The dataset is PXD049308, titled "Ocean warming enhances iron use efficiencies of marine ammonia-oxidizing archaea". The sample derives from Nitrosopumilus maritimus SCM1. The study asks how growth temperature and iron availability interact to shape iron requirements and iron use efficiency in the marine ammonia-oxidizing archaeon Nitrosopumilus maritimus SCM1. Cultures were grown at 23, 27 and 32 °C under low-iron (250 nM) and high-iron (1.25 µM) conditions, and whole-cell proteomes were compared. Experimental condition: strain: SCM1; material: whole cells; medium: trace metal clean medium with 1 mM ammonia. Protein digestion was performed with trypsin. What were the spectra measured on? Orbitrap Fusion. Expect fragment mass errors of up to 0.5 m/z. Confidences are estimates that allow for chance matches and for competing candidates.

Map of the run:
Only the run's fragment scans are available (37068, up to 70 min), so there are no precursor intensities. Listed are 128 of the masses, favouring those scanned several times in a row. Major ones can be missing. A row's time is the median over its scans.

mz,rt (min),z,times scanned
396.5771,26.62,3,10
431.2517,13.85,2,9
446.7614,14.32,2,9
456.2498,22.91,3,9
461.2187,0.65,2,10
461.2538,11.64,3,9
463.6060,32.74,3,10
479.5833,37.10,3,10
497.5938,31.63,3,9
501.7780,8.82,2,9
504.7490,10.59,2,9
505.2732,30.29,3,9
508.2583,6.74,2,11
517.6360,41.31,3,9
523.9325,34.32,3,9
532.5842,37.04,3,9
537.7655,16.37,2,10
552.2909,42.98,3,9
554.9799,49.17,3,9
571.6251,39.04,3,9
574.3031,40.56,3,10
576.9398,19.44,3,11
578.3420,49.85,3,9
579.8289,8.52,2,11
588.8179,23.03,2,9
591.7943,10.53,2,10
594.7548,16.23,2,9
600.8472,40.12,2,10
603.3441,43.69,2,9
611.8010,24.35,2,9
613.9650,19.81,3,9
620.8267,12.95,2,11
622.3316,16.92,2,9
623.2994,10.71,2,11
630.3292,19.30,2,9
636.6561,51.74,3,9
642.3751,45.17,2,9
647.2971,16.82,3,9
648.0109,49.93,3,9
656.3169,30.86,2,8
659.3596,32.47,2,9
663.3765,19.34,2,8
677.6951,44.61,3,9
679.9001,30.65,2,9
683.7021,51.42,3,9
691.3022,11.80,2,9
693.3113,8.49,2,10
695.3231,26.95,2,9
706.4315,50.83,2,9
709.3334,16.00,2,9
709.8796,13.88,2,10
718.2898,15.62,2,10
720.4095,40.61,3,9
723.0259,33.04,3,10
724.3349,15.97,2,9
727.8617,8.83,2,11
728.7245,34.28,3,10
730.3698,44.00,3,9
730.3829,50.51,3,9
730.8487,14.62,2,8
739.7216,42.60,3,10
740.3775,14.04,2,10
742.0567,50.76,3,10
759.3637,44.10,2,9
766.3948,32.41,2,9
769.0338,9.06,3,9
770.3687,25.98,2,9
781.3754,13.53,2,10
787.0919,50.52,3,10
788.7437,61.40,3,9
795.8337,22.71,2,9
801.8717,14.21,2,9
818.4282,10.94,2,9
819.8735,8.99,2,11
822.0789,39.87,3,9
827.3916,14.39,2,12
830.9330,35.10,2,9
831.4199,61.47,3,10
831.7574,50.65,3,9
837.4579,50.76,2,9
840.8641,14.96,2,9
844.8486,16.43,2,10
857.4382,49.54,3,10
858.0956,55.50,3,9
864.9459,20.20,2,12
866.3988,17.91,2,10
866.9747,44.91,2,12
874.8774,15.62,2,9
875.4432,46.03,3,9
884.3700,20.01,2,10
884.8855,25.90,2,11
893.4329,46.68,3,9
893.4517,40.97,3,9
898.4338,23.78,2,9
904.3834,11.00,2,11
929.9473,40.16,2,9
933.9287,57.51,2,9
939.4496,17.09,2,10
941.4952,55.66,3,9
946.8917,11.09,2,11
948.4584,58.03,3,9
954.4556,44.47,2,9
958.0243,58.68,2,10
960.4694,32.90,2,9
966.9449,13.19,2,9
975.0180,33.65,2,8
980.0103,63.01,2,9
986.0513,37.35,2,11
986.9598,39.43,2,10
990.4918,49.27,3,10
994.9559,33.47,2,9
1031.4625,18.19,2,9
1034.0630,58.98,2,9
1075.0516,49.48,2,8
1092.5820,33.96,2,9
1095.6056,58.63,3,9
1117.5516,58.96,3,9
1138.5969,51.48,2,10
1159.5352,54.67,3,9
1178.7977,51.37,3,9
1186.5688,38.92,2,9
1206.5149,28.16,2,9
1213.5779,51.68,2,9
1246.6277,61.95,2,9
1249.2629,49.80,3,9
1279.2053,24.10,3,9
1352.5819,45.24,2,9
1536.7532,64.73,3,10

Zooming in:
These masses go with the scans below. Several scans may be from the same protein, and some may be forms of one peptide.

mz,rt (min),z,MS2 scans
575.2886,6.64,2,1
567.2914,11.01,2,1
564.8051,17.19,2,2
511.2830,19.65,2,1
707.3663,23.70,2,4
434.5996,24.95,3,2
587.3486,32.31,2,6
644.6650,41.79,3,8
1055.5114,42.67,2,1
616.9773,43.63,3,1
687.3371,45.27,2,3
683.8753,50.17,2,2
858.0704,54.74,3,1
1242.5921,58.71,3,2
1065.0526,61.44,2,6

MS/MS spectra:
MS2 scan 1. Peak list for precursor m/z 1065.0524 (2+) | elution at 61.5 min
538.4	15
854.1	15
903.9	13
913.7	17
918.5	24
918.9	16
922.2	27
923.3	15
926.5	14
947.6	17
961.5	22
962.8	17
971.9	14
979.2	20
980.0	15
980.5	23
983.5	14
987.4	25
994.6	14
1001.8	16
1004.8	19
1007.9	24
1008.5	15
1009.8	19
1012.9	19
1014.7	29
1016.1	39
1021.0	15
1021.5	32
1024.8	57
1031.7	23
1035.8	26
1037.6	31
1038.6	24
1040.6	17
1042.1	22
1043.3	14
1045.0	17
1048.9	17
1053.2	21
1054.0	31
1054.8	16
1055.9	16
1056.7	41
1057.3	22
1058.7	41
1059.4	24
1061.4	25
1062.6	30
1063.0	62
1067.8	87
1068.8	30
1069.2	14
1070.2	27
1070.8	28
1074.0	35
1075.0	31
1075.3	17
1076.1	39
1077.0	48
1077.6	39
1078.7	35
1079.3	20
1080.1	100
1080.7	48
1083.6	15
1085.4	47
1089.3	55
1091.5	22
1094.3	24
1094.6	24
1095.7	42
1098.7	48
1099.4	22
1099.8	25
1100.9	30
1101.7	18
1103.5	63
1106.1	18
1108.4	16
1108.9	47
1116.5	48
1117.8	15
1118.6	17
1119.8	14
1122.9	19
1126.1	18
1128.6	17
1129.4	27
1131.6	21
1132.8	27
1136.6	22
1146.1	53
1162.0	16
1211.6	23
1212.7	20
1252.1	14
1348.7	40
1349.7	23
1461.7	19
Fragment matches: y4 = 538.4 | b9 = 918.5 | b10 = 1031.7 | p-H2O²⁺ = 1055.9 | y9 = 1098.7 | b11 = 1118.6 | b11 M+1 = 1119.8 | y10 = 1211.6 | y10 M+1 = 1212.7 | y11 = 1348.7 | y11 M+1 = 1349.7 | y12 = 1461.7
Suggested sequence: IGPTDALLHLSQVMDDYLK
Confidence in the match: 90%
From: DNA-directed RNA polymerase subunit Rpo7 (rpo7, A9A1F2)

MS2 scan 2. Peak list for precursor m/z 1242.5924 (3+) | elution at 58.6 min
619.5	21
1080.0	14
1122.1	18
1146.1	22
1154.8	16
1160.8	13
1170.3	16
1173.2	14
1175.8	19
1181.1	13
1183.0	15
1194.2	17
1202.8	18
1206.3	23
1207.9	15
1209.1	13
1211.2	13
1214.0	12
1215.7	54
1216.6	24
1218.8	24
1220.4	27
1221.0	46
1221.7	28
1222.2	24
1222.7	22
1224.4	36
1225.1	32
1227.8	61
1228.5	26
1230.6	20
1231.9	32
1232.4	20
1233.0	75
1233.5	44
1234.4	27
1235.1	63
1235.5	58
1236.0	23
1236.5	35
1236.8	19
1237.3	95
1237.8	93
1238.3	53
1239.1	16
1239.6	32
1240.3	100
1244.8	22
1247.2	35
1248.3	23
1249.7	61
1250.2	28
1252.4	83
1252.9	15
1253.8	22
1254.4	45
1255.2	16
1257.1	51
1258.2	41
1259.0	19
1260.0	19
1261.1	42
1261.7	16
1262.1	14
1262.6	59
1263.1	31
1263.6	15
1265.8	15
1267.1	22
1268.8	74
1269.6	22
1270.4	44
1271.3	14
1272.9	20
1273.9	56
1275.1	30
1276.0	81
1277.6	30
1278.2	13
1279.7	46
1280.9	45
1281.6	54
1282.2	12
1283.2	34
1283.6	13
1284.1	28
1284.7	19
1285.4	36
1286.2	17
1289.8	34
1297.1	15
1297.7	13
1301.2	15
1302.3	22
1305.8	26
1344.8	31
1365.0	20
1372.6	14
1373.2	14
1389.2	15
Fragment matches: y5 = 619.5 | y22²⁺ = 1233.0 | b11 = 1261.7 | y23²⁺ = 1297.1 | b24²⁺ = 1389.2
Suggested sequence: FAMQEGEQLVQYVSEHPEISDVLFTGGDPMIMK
Confidence in the match: 60%
From: Lysine 2,3-aminomutase related protein (Nmar_1772, A9A3W8), if the peptide is right

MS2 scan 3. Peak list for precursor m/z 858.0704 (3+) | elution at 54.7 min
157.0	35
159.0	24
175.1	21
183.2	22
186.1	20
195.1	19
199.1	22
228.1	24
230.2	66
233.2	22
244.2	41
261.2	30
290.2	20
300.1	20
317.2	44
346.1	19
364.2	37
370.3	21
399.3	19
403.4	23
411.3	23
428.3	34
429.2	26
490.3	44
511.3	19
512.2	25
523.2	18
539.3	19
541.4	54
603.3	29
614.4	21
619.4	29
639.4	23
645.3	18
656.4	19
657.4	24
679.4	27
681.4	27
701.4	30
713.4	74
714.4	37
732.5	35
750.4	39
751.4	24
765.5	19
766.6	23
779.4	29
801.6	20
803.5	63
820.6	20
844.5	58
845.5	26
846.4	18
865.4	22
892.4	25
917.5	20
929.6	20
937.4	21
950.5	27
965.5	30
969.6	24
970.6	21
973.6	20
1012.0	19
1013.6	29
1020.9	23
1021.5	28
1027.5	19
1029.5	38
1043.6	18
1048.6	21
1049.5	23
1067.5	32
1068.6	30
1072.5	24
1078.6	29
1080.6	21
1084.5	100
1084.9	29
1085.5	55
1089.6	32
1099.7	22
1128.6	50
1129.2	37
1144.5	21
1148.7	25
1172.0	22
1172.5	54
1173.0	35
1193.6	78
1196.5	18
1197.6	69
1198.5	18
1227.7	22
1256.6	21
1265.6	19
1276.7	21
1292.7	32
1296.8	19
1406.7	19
Fragment matches: immonium W = 159.0 | b2 = 230.2 | b3-NH3 = 300.1 | b3 = 317.2 | y5 = 679.4 | y6 = 750.4 | y6 M+1 = 751.4 | y8-H2O = 1049.5 | y8 = 1067.5 | y19²⁺ = 1128.6 | y20²⁺ = 1172.5 | y9 = 1196.5
Suggested sequence: TQSPLLAHINDDAEMWANMWTK
Confidence in the match: 90%
From: Lysine 2,3-aminomutase related protein (Nmar_1772, A9A3W8)

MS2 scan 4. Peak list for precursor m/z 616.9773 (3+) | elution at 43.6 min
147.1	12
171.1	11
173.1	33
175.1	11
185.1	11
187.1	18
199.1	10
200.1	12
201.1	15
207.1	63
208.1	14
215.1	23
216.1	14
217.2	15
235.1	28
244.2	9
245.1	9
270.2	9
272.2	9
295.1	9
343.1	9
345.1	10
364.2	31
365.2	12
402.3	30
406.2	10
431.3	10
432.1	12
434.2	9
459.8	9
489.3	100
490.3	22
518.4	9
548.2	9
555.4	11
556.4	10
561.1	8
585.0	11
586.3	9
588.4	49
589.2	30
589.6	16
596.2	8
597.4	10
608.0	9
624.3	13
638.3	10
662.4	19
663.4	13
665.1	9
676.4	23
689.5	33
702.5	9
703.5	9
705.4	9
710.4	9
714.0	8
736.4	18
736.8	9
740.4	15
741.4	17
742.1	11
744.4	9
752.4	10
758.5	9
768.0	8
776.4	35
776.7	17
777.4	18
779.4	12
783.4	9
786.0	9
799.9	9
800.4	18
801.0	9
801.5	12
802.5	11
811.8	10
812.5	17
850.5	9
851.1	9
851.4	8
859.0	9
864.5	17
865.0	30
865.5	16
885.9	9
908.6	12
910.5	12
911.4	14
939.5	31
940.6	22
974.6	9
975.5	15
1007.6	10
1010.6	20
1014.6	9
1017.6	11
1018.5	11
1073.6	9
Fragment matches: y3²⁺ = 173.1 | y1 = 175.1 | a2 = 207.1 | y2-NH3 = 215.1 | b2-H2O = 217.2 | b2 = 235.1 | b3 = 364.2 | y4 = 402.3 | y5 = 489.3 | y5 M+1 = 490.3 | y6 = 588.4 | b5 = 624.3 | y7 = 689.5 | y8 = 776.4 | b8 = 910.5 | y9 = 939.5 | y9 M+1 = 940.6 | y10 = 1010.6 | b9 = 1073.6
Suggested sequence: AYEIFSQAYSTVSGLGR
Confidence in the match: 99%
From: Lysine 2,3-aminomutase related protein (Nmar_1772, A9A3W8)

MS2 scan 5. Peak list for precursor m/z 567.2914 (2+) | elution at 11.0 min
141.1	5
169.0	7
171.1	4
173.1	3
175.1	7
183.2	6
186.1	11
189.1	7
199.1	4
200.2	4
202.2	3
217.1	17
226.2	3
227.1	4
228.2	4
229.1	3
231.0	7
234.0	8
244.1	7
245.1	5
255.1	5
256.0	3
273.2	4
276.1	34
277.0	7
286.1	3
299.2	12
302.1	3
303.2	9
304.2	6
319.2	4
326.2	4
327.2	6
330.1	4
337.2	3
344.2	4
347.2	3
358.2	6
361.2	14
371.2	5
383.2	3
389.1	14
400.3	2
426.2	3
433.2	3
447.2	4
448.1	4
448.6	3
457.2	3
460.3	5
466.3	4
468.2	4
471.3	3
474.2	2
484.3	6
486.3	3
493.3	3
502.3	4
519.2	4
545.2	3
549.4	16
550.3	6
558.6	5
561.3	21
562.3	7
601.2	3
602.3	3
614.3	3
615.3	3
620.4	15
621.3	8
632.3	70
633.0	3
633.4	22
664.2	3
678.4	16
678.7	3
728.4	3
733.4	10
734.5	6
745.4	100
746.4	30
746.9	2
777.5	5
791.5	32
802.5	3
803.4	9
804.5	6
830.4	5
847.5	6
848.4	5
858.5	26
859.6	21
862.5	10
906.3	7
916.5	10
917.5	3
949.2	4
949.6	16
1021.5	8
Fragment matches: y1 = 175.1 | b3 = 276.1 | y3 = 319.2 | a4 = 361.2 | b4-H2O = 371.2 | b4 = 389.1 | y4 = 447.2 | b5-H2O = 484.3 | b5 = 502.3 | y5 = 561.3 | y5 M+1 = 562.3 | y6-H2O = 614.3 | y6-NH3 = 615.3 | y6 = 632.3 | y7-NH3 = 728.4 | y7 = 745.4 | y7 M+1 = 746.4 | y8 = 858.5
Suggested sequence: SGMILANQSGR
Confidence in the match: 99%
From: DNA-directed RNA polymerase subunit Rpo7 (rpo7, A9A1F2)

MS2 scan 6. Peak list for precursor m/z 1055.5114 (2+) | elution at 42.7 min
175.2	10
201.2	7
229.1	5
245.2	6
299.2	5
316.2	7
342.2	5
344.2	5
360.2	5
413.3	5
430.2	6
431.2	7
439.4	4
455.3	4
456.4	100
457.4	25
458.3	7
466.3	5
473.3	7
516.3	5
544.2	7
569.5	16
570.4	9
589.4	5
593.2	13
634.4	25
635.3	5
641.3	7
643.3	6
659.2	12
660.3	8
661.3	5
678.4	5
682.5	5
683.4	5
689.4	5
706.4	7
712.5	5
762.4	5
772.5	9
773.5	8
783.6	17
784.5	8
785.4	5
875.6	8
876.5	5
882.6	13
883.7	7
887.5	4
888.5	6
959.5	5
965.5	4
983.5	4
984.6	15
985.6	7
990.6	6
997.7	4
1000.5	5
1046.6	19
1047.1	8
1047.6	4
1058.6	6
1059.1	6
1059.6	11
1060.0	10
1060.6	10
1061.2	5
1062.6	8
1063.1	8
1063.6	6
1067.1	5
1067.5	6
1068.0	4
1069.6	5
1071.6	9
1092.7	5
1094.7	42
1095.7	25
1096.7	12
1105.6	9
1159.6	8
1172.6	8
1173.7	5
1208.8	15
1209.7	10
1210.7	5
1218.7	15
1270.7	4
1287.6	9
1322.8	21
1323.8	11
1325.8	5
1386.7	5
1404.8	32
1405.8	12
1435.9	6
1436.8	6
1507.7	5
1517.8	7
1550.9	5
Fragment matches: y2-NH3 = 245.2 | y4 = 466.3 | b5 = 593.2 | y6 = 634.4 | y6 M+1 = 635.3 | a6 = 678.4 | b6-NH3 = 689.4 | b6 = 706.4 | y7 = 762.4 | y8 = 875.6 | y8 M+1 = 876.5 | y9 = 990.6 | p-H2O²⁺ = 1046.6 | y10 = 1105.6 | y11 = 1218.7 | y12-H2O = 1386.7 | y12 = 1404.8 | y12 M+1 = 1405.8 | y13 = 1517.8
Suggested sequence: YDENAIWLDDLKPAFGDK
Confidence in the match: 99%
From: Lysine 2,3-aminomutase related protein (Nmar_1772, A9A3W8)

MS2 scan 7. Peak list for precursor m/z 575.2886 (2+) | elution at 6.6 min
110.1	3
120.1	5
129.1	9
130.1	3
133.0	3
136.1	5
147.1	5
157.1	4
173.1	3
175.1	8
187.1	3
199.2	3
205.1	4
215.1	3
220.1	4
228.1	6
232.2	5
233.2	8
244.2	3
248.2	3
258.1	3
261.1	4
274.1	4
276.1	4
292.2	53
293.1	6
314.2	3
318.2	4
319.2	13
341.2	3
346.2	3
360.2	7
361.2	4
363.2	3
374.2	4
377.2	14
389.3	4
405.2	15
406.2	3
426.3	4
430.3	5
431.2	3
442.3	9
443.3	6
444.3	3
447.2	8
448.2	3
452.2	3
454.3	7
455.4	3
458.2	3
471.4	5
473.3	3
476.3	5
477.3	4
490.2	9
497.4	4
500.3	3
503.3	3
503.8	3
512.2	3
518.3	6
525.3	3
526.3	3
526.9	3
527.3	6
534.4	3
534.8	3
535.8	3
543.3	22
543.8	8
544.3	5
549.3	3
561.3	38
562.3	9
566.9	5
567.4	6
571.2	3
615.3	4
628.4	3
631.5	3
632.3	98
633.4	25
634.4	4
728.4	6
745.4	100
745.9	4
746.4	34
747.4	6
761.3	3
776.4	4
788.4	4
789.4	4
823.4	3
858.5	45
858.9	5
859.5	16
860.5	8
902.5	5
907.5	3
Against scan 5, the neutral mass is about 15.99 Da heavier. Recurring here: scan 5's y1, y3, y4, y5, y6, y7 and y8. Shifted by that mass: scan 5's b3 to 292.2, b4 to 405.2, b5 to 518.3.
Fragment matches: y1 = 175.1 | y2-NH3 = 215.1 | y2 = 232.2 | b3-H2O = 274.1 | b3 = 292.2 | y3 = 319.2 | a4 = 377.2 | b4 = 405.2 | b4 M+1 = 406.2 | y4 = 447.2 | y4 M+1 = 448.2 | a5 = 490.2 | b5-H2O = 500.3 | b5 = 518.3 | y5-H2O = 543.3 | y5 = 561.3 | y5 M+1 = 562.3 | y6-NH3 = 615.3 | y6 = 632.3 | y6 M+1 = 633.4 | y7-NH3 = 728.4 | y7 = 745.4 | y8 = 858.5
Suggested sequence: SGM(ox)ILANQSGR
Confidence in the match: 99%
From: DNA-directed RNA polymerase subunit Rpo7 (rpo7, A9A1F2)

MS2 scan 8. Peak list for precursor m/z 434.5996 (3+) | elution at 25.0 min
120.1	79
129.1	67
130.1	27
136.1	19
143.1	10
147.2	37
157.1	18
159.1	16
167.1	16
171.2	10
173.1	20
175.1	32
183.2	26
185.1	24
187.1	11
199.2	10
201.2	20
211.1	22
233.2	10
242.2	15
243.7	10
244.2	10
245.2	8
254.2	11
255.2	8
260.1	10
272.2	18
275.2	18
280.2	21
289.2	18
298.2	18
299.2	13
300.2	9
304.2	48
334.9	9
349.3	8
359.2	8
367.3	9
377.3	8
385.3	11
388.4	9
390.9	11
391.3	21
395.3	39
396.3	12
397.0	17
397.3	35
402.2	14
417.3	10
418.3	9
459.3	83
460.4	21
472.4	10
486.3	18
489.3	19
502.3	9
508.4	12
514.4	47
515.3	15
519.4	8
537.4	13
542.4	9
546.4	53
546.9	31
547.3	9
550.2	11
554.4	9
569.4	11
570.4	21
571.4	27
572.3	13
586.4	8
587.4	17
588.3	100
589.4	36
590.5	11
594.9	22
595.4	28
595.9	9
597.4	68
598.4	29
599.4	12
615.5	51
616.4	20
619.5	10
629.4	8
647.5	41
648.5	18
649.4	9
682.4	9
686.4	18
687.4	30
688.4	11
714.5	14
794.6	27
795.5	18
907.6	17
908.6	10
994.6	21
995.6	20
Fragment matches: immonium F = 120.1 | y1-H2O = 129.1 | y1 = 147.2 | a2 = 183.2 | b2 = 211.1 | y2 = 275.2 | a3 = 280.2 | b4-H2O = 377.3 | y3 = 388.4 | b4 = 395.3 | b4 M+1 = 396.3 | y11³⁺ = 397.3 | y4 = 489.3 | b5 = 508.4 | b10²⁺ = 514.4 | y10²⁺ = 546.4 | y11²⁺ = 594.9 | y6 = 647.5 | y6 M+1 = 648.5 | y7 = 794.6 | y7 M+1 = 795.5 | y8 = 907.6 | y8 M+1 = 908.6 | y9 = 994.6
Suggested sequence: IPPSLFGTTLKK
Confidence in the match: 99%
From: DNA-directed RNA polymerase subunit Rpo7 (rpo7, A9A1F2)

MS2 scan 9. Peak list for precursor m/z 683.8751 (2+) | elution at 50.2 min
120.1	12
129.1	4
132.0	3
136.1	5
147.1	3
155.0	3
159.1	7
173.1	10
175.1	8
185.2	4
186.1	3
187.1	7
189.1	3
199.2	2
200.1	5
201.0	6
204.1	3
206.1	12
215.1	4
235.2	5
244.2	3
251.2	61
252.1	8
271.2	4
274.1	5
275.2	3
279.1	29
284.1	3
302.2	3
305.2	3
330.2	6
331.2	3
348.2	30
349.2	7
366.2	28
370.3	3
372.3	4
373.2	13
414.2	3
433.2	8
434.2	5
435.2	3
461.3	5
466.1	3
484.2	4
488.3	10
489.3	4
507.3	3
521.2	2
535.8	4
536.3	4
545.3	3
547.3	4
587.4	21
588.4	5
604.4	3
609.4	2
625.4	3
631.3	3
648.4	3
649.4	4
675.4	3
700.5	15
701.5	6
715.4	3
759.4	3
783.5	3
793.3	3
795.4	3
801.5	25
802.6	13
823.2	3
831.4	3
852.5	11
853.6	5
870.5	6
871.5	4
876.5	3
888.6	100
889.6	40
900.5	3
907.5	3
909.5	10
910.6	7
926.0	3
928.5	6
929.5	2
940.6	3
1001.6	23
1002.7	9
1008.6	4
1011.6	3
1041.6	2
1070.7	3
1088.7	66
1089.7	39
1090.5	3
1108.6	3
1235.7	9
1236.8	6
Fragment matches: immonium F = 120.1 | y1 = 175.1 | a2 = 251.2 | y2 = 274.1 | b2 = 279.1 | b3-H2O = 348.2 | b3 = 366.2 | y3 = 373.2 | b4-H2O = 461.3 | y4 = 488.3 | y4 M+1 = 489.3 | y5 = 587.4 | y5 M+1 = 588.4 | b6-H2O = 649.4 | y6 = 700.5 | y6 M+1 = 701.5 | y7-H2O = 783.5 | y7 = 801.5 | y7 M+1 = 802.6 | y8-H2O = 870.5 | y8 = 888.6 | y8 M+1 = 889.6 | y9 = 1001.6 | y9 M+1 = 1002.7 | y10-H2O = 1070.7 | y10 = 1088.7 | y10 M+1 = 1089.7 | y11 = 1235.7 | y11 M+1 = 1236.8
Suggested sequence: MFSISTLVDVVR
Confidence in the match: 99%
From: DNA-directed RNA polymerase subunit Rpo7 (rpo7, A9A1F2)

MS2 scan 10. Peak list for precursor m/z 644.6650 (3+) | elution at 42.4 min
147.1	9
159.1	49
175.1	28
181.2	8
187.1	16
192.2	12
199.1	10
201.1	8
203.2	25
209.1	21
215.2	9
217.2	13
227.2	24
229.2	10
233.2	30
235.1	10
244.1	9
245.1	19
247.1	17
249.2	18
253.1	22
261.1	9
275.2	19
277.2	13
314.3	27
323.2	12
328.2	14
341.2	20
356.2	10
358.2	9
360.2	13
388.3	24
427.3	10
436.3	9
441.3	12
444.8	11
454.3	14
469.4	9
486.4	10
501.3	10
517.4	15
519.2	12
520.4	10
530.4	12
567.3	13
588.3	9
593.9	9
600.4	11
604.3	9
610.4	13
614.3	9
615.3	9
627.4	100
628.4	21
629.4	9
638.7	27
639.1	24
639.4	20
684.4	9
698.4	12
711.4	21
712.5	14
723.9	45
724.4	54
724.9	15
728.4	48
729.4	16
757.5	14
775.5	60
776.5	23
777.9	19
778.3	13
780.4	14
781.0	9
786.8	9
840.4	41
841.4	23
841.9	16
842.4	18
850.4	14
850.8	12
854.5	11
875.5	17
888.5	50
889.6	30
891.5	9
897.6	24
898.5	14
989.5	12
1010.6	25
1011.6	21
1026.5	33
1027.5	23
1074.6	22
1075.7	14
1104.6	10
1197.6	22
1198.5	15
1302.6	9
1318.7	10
Fragment matches: y1 = 147.1 | immonium W = 159.1 | b2-NH3 = 209.1 | y2 = 275.2 | y3 = 388.3 | b4 = 486.4 | y4 = 517.4 | b6 = 614.3 | b7-H2O = 711.4 | y12²⁺ = 723.9 | y6-H2O = 757.5 | y6 = 775.5 | y6 M+1 = 776.5 | y13²⁺ = 780.4 | b8-H2O = 840.4 | b8-H2O M+1 = 841.4 | y7 = 888.5 | y7 M+1 = 889.6 | b9-H2O = 1026.5 | b9-H2O M+1 = 1027.5 | y8 = 1074.6 | y8 M+1 = 1075.7 | y10 = 1318.7
Suggested sequence: QPFLGADEWIEEEIKK
Confidence in the match: 99%
From: DNA-directed RNA polymerase subunit Rpo7 (rpo7, A9A1F2)

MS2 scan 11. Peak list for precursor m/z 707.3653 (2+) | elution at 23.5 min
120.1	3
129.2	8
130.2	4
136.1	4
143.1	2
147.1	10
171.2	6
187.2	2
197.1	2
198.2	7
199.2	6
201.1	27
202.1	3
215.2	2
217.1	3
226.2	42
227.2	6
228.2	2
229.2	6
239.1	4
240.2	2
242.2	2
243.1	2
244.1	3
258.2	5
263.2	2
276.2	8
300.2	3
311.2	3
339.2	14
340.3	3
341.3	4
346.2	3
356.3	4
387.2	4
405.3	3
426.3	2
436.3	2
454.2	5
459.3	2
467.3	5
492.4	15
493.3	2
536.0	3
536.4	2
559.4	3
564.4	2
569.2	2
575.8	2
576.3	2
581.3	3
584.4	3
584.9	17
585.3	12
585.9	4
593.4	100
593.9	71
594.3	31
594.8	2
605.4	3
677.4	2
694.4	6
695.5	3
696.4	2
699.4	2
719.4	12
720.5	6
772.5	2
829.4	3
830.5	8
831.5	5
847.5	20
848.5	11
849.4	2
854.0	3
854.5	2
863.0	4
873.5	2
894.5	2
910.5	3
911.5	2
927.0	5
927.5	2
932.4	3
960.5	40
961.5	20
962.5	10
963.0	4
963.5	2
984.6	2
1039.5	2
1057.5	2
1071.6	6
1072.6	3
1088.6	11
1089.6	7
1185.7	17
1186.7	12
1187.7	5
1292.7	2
Fragment matches: y1-H2O = 129.2 | y1 = 147.1 | a2 = 201.1 | b2 = 229.2 | y2-H2O = 258.2 | y2 = 276.2 | y3-H2O = 387.2 | y3 = 405.3 | a4 = 426.3 | b4-H2O = 436.3 | b4 = 454.2 | y4 = 492.4 | y4 M+1 = 493.3 | y10²⁺ = 593.4 | y5 = 605.4 | b6-H2O = 677.4 | b6 = 695.5 | b6 M+1 = 696.4 | y6 = 719.4 | y6 M+1 = 720.5 | y7-H2O = 829.4 | y7-NH3 = 830.5 | y7-NH3 M+1 = 831.5 | y7 = 847.5 | y7 M+1 = 848.5 | y8 = 960.5 | y8 M+1 = 961.5 | y9-NH3 = 1071.6 | y9-NH3 M+1 = 1072.6 | y9 = 1088.6 | y9 M+1 = 1089.6 | y10 = 1185.7 | y10 M+1 = 1186.7
Suggested sequence: DLPQIQNISEEK
Confidence in the match: 99%
From: Lysine 2,3-aminomutase related protein (Nmar_1772, A9A3W8)

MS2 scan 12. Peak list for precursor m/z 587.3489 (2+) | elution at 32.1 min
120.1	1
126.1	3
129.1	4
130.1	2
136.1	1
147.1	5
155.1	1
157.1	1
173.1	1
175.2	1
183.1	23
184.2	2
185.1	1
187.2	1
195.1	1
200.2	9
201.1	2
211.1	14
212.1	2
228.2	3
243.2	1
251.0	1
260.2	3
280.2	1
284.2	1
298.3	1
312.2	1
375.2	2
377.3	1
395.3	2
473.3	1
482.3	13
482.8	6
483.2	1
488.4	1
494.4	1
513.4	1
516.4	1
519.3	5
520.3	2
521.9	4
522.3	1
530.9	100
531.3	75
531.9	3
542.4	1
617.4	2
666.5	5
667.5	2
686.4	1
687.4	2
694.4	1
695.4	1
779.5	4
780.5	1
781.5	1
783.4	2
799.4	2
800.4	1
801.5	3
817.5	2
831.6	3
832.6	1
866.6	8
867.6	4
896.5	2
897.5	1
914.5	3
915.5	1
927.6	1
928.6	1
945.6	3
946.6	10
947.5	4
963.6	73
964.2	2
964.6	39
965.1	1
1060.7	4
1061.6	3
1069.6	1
Compared with scan 8, this peptide measures about 128.09 Da lighter. Shared peaks include that scan's b2, b4 and y1. Shifted by that mass: that scan's y3 to 260.2 (y2 here), y6 to 519.3 (y5 here), y7 to 666.5 (y6 here), y8 to 779.5 (y7 here), y9 to 866.6 (y8 here).
Fragment matches: y1-H2O = 129.1 | y1 = 147.1 | a2 = 183.1 | b2 = 211.1 | y2 = 260.2 | b4 = 395.3 | y9²⁺ = 482.3 | y5 = 519.3 | y5 M+1 = 520.3 | y10²⁺ = 530.9 | y6 = 666.5 | y6 M+1 = 667.5 | y7 = 779.5 | y7 M+1 = 780.5 | y8 = 866.6 | y8 M+1 = 867.6 | b9 = 914.5 | b9 M+1 = 915.5 | y9-H2O = 945.6 | y9-NH3 = 946.6 | y9-NH3 M+1 = 947.5 | y9 = 963.6 | y10 = 1060.7 | y10 M+1 = 1061.6
Suggested sequence: IPPSLFGTTLK
Confidence in the match: 99%
From: DNA-directed RNA polymerase subunit Rpo7 (rpo7, A9A1F2)

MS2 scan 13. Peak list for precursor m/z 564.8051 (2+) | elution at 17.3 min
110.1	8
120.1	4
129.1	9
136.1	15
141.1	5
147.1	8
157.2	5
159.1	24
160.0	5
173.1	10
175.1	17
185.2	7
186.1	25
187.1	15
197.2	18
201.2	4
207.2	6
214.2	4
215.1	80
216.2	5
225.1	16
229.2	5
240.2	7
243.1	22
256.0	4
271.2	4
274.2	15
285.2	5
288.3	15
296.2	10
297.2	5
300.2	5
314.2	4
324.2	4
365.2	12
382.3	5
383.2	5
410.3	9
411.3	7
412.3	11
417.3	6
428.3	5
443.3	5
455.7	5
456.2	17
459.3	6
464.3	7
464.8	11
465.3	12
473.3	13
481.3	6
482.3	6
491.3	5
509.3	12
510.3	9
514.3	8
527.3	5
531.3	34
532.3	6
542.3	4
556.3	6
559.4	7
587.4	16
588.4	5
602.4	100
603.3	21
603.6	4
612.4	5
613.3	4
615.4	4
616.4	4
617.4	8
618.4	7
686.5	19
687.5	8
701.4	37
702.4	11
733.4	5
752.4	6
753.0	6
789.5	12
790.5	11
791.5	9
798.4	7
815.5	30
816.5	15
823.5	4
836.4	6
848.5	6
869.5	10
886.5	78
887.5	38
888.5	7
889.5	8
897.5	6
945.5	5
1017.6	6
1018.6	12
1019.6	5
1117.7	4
Fragment matches: y1-H2O = 157.2 | y1 = 175.1 | a2 = 215.1 | b2-H2O = 225.1 | b2 = 243.1 | y2-NH3 = 271.2 | y2 = 288.3 | b3-H2O = 296.2 | b3 = 314.2 | b4-H2O = 410.3 | y3 = 417.3 | b4 = 428.3 | b5-H2O = 509.3 | y4-NH3 = 514.3 | b5 = 527.3 | y4 = 531.3 | y4 M+1 = 532.3 | y5 = 602.4 | y5 M+1 = 603.3 | y6 = 701.4 | y6 M+1 = 702.4 | y7-NH3 = 798.4 | y7 = 815.5 | y7 M+1 = 816.5 | b8-H2O = 823.5 | y8-NH3 = 869.5 | y8 = 886.5 | y8 M+1 = 887.5
Suggested sequence: EIANVANEIR
Confidence in the match: 99%
From: Lysine 2,3-aminomutase related protein (Nmar_1772, A9A3W8)

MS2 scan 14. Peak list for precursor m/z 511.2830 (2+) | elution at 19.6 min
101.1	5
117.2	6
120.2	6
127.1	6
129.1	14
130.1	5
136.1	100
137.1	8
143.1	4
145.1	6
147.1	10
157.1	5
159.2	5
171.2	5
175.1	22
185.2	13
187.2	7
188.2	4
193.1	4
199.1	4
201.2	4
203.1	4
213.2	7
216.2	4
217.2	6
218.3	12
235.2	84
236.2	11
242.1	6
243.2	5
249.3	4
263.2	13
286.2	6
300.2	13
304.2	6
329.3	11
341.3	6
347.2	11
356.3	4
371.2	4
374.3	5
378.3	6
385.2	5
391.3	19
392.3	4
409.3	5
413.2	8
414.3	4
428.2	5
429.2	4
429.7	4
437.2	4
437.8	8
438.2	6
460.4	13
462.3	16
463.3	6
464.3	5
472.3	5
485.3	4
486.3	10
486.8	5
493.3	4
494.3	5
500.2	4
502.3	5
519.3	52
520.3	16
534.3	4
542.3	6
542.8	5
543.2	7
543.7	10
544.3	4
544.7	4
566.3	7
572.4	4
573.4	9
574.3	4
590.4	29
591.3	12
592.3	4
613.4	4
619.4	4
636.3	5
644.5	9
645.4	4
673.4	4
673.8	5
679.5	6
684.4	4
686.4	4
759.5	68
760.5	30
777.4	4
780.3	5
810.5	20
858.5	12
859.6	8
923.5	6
Fragment matches: y1-H2O = 129.1 | y1 = 147.1 | y2-NH3 = 201.2 | y2 = 218.3 | a2 = 235.2 | b2 = 263.2 | y3-H2O = 329.3 | y3 = 347.2 | b3 = 378.3 | y4 = 460.4 | y5 = 573.4 | y5 M+1 = 574.3 | y6 = 644.5 | y6 M+1 = 645.4 | y7 = 759.5 | y7 M+1 = 760.5 | y8 = 858.5 | y8 M+1 = 859.6
Suggested sequence: YVDALIEAK
Confidence in the match: 99%
From: Lysine 2,3-aminomutase related protein (Nmar_1772, A9A3W8)

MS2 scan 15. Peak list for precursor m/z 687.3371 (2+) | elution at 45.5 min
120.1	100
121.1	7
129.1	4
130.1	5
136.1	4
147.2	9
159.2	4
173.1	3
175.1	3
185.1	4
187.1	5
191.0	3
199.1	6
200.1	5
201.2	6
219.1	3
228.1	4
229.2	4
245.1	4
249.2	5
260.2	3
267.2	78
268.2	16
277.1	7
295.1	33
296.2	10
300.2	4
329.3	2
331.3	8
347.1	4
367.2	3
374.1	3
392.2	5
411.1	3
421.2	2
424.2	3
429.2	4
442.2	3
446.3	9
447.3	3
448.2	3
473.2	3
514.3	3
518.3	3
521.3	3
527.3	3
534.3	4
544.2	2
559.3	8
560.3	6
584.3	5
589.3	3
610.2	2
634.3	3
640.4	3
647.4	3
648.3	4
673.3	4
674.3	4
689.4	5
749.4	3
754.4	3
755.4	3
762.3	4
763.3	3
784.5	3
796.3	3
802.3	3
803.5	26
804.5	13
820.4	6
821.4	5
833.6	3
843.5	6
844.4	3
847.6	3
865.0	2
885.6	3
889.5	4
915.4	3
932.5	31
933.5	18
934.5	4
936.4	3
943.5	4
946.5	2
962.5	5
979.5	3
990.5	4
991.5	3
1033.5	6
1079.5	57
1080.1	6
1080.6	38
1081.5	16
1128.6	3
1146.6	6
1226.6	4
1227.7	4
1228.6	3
Fragment matches: y1-H2O = 129.1 | y1-NH3 = 130.1 | y1 = 147.2 | y2 = 260.2 | a2 = 267.2 | b2-H2O = 277.1 | b2 = 295.1 | y3 = 331.3 | b3-H2O = 424.2 | y4-NH3 = 429.2 | b3 = 442.2 | y4 = 446.3 | y4 M+1 = 447.3 | y5 = 559.3 | y7 = 803.5 | y7 M+1 = 804.5 | y8-NH3 = 915.4 | y8 = 932.5 | y8 M+1 = 933.5 | y9 = 1079.5 | y10 = 1226.6
Suggested sequence: FFFEDELDAIK
Confidence in the match: 99%
From: Lysine 2,3-aminomutase related protein (Nmar_1772, A9A3W8)

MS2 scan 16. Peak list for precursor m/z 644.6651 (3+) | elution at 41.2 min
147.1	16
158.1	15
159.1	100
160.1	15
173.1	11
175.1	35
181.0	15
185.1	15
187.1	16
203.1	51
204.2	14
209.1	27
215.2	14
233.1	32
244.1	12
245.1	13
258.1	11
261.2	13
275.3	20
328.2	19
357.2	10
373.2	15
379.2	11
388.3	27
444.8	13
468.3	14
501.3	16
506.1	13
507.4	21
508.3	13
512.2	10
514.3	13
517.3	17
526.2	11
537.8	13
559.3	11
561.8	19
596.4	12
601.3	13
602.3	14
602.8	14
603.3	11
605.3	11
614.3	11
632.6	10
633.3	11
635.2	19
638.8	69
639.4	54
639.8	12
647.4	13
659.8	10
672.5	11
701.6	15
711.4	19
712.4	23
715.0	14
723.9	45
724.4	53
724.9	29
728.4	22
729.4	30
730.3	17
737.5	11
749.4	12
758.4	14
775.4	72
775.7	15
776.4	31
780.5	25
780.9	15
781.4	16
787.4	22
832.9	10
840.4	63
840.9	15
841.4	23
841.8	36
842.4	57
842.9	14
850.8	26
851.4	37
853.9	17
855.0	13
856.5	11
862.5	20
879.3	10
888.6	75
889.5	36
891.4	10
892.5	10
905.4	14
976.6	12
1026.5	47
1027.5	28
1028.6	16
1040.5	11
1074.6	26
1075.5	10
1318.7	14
Same precursor as scan 10. The peaks in common include that scan's y3, y4, y6, y7, y8, y10, y12²⁺ and y13²⁺.
Fragment matches: y1 = 147.1 | immonium W = 159.1 | b2-NH3 = 209.1 | y2 = 275.3 | b3 = 373.2 | y3 = 388.3 | y4 = 517.3 | y8²⁺ = 537.8 | b6-H2O = 596.4 | y9²⁺ or y15³⁺ = 602.3 | b6 = 614.3 | p-H2O³⁺ = 638.8 | y10²⁺ = 659.8 | b7-H2O = 711.4 | y12²⁺ = 723.9 | b7 = 729.4 | b7 M+1 = 730.3 | y6-NH3 = 758.4 | y6 = 775.4 | y13²⁺ = 780.5 | b8-H2O = 840.4 | y14²⁺ = 853.9 | y7 = 888.6 | y7 M+1 = 889.5 | b9-H2O = 1026.5 | b9-H2O M+1 = 1027.5 | y8 = 1074.6 | y8 M+1 = 1075.5 | y10 = 1318.7
Suggested sequence: QPFLGADEWIEEEIKK
Confidence in the match: 99%
From: DNA-directed RNA polymerase subunit Rpo7 (rpo7, A9A1F2)

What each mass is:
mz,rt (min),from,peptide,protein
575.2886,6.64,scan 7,SGM(ox)ILANQSGR,rpo7
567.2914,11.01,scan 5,SGMILANQSGR,rpo7
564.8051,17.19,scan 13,EIANVANEIR,"Lysine 2,3-aminomutase related protein (A9A3W8)"
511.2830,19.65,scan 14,YVDALIEAK,"Lysine 2,3-aminomutase related protein (A9A3W8)"
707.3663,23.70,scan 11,DLPQIQNISEEK,"Lysine 2,3-aminomutase related protein (A9A3W8)"
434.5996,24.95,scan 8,IPPSLFGTTLKK,rpo7
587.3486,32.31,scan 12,IPPSLFGTTLK,rpo7
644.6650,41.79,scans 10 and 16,QPFLGADEWIEEEIKK,rpo7
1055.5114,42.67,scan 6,YDENAIWLDDLKPAFGDK,"Lysine 2,3-aminomutase related protein (A9A3W8)"
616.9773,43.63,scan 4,AYEIFSQAYSTVSGLGR,"Lysine 2,3-aminomutase related protein (A9A3W8)"
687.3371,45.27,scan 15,FFFEDELDAIK,"Lysine 2,3-aminomutase related protein (A9A3W8)"
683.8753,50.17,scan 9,MFSISTLVDVVR,rpo7
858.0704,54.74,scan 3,TQSPLLAHINDDAEMWANMWTK,"Lysine 2,3-aminomutase related protein (A9A3W8)"
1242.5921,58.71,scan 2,FAMQEGEQLVQYVSEHPEISDVLFTGGDPMIMK (uncertain),"Lysine 2,3-aminomutase related protein (A9A3W8), if the peptide is right"
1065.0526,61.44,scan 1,IGPTDALLHLSQVMDDYLK,rpo7

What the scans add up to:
- Scans 1, 5, 7, 8, 9, 10, 12 and 16: 6 peptides of DNA-directed RNA polymerase subunit Rpo7 (rpo7, A9A1F2). These scans cover residues 1-24, 101-119, 124-134 and 166-181 of its 198 residues.
- Scans 3, 4, 6, 11, 13, 14 and 15: 7 peptides of Lysine 2,3-aminomutase related protein (Nmar_1772, A9A3W8). These scans cover residues 24-35, 100-109, 214-222, 299-320, 350-366 and 415-443 of its 448 residues. Scan 2 may belong here too.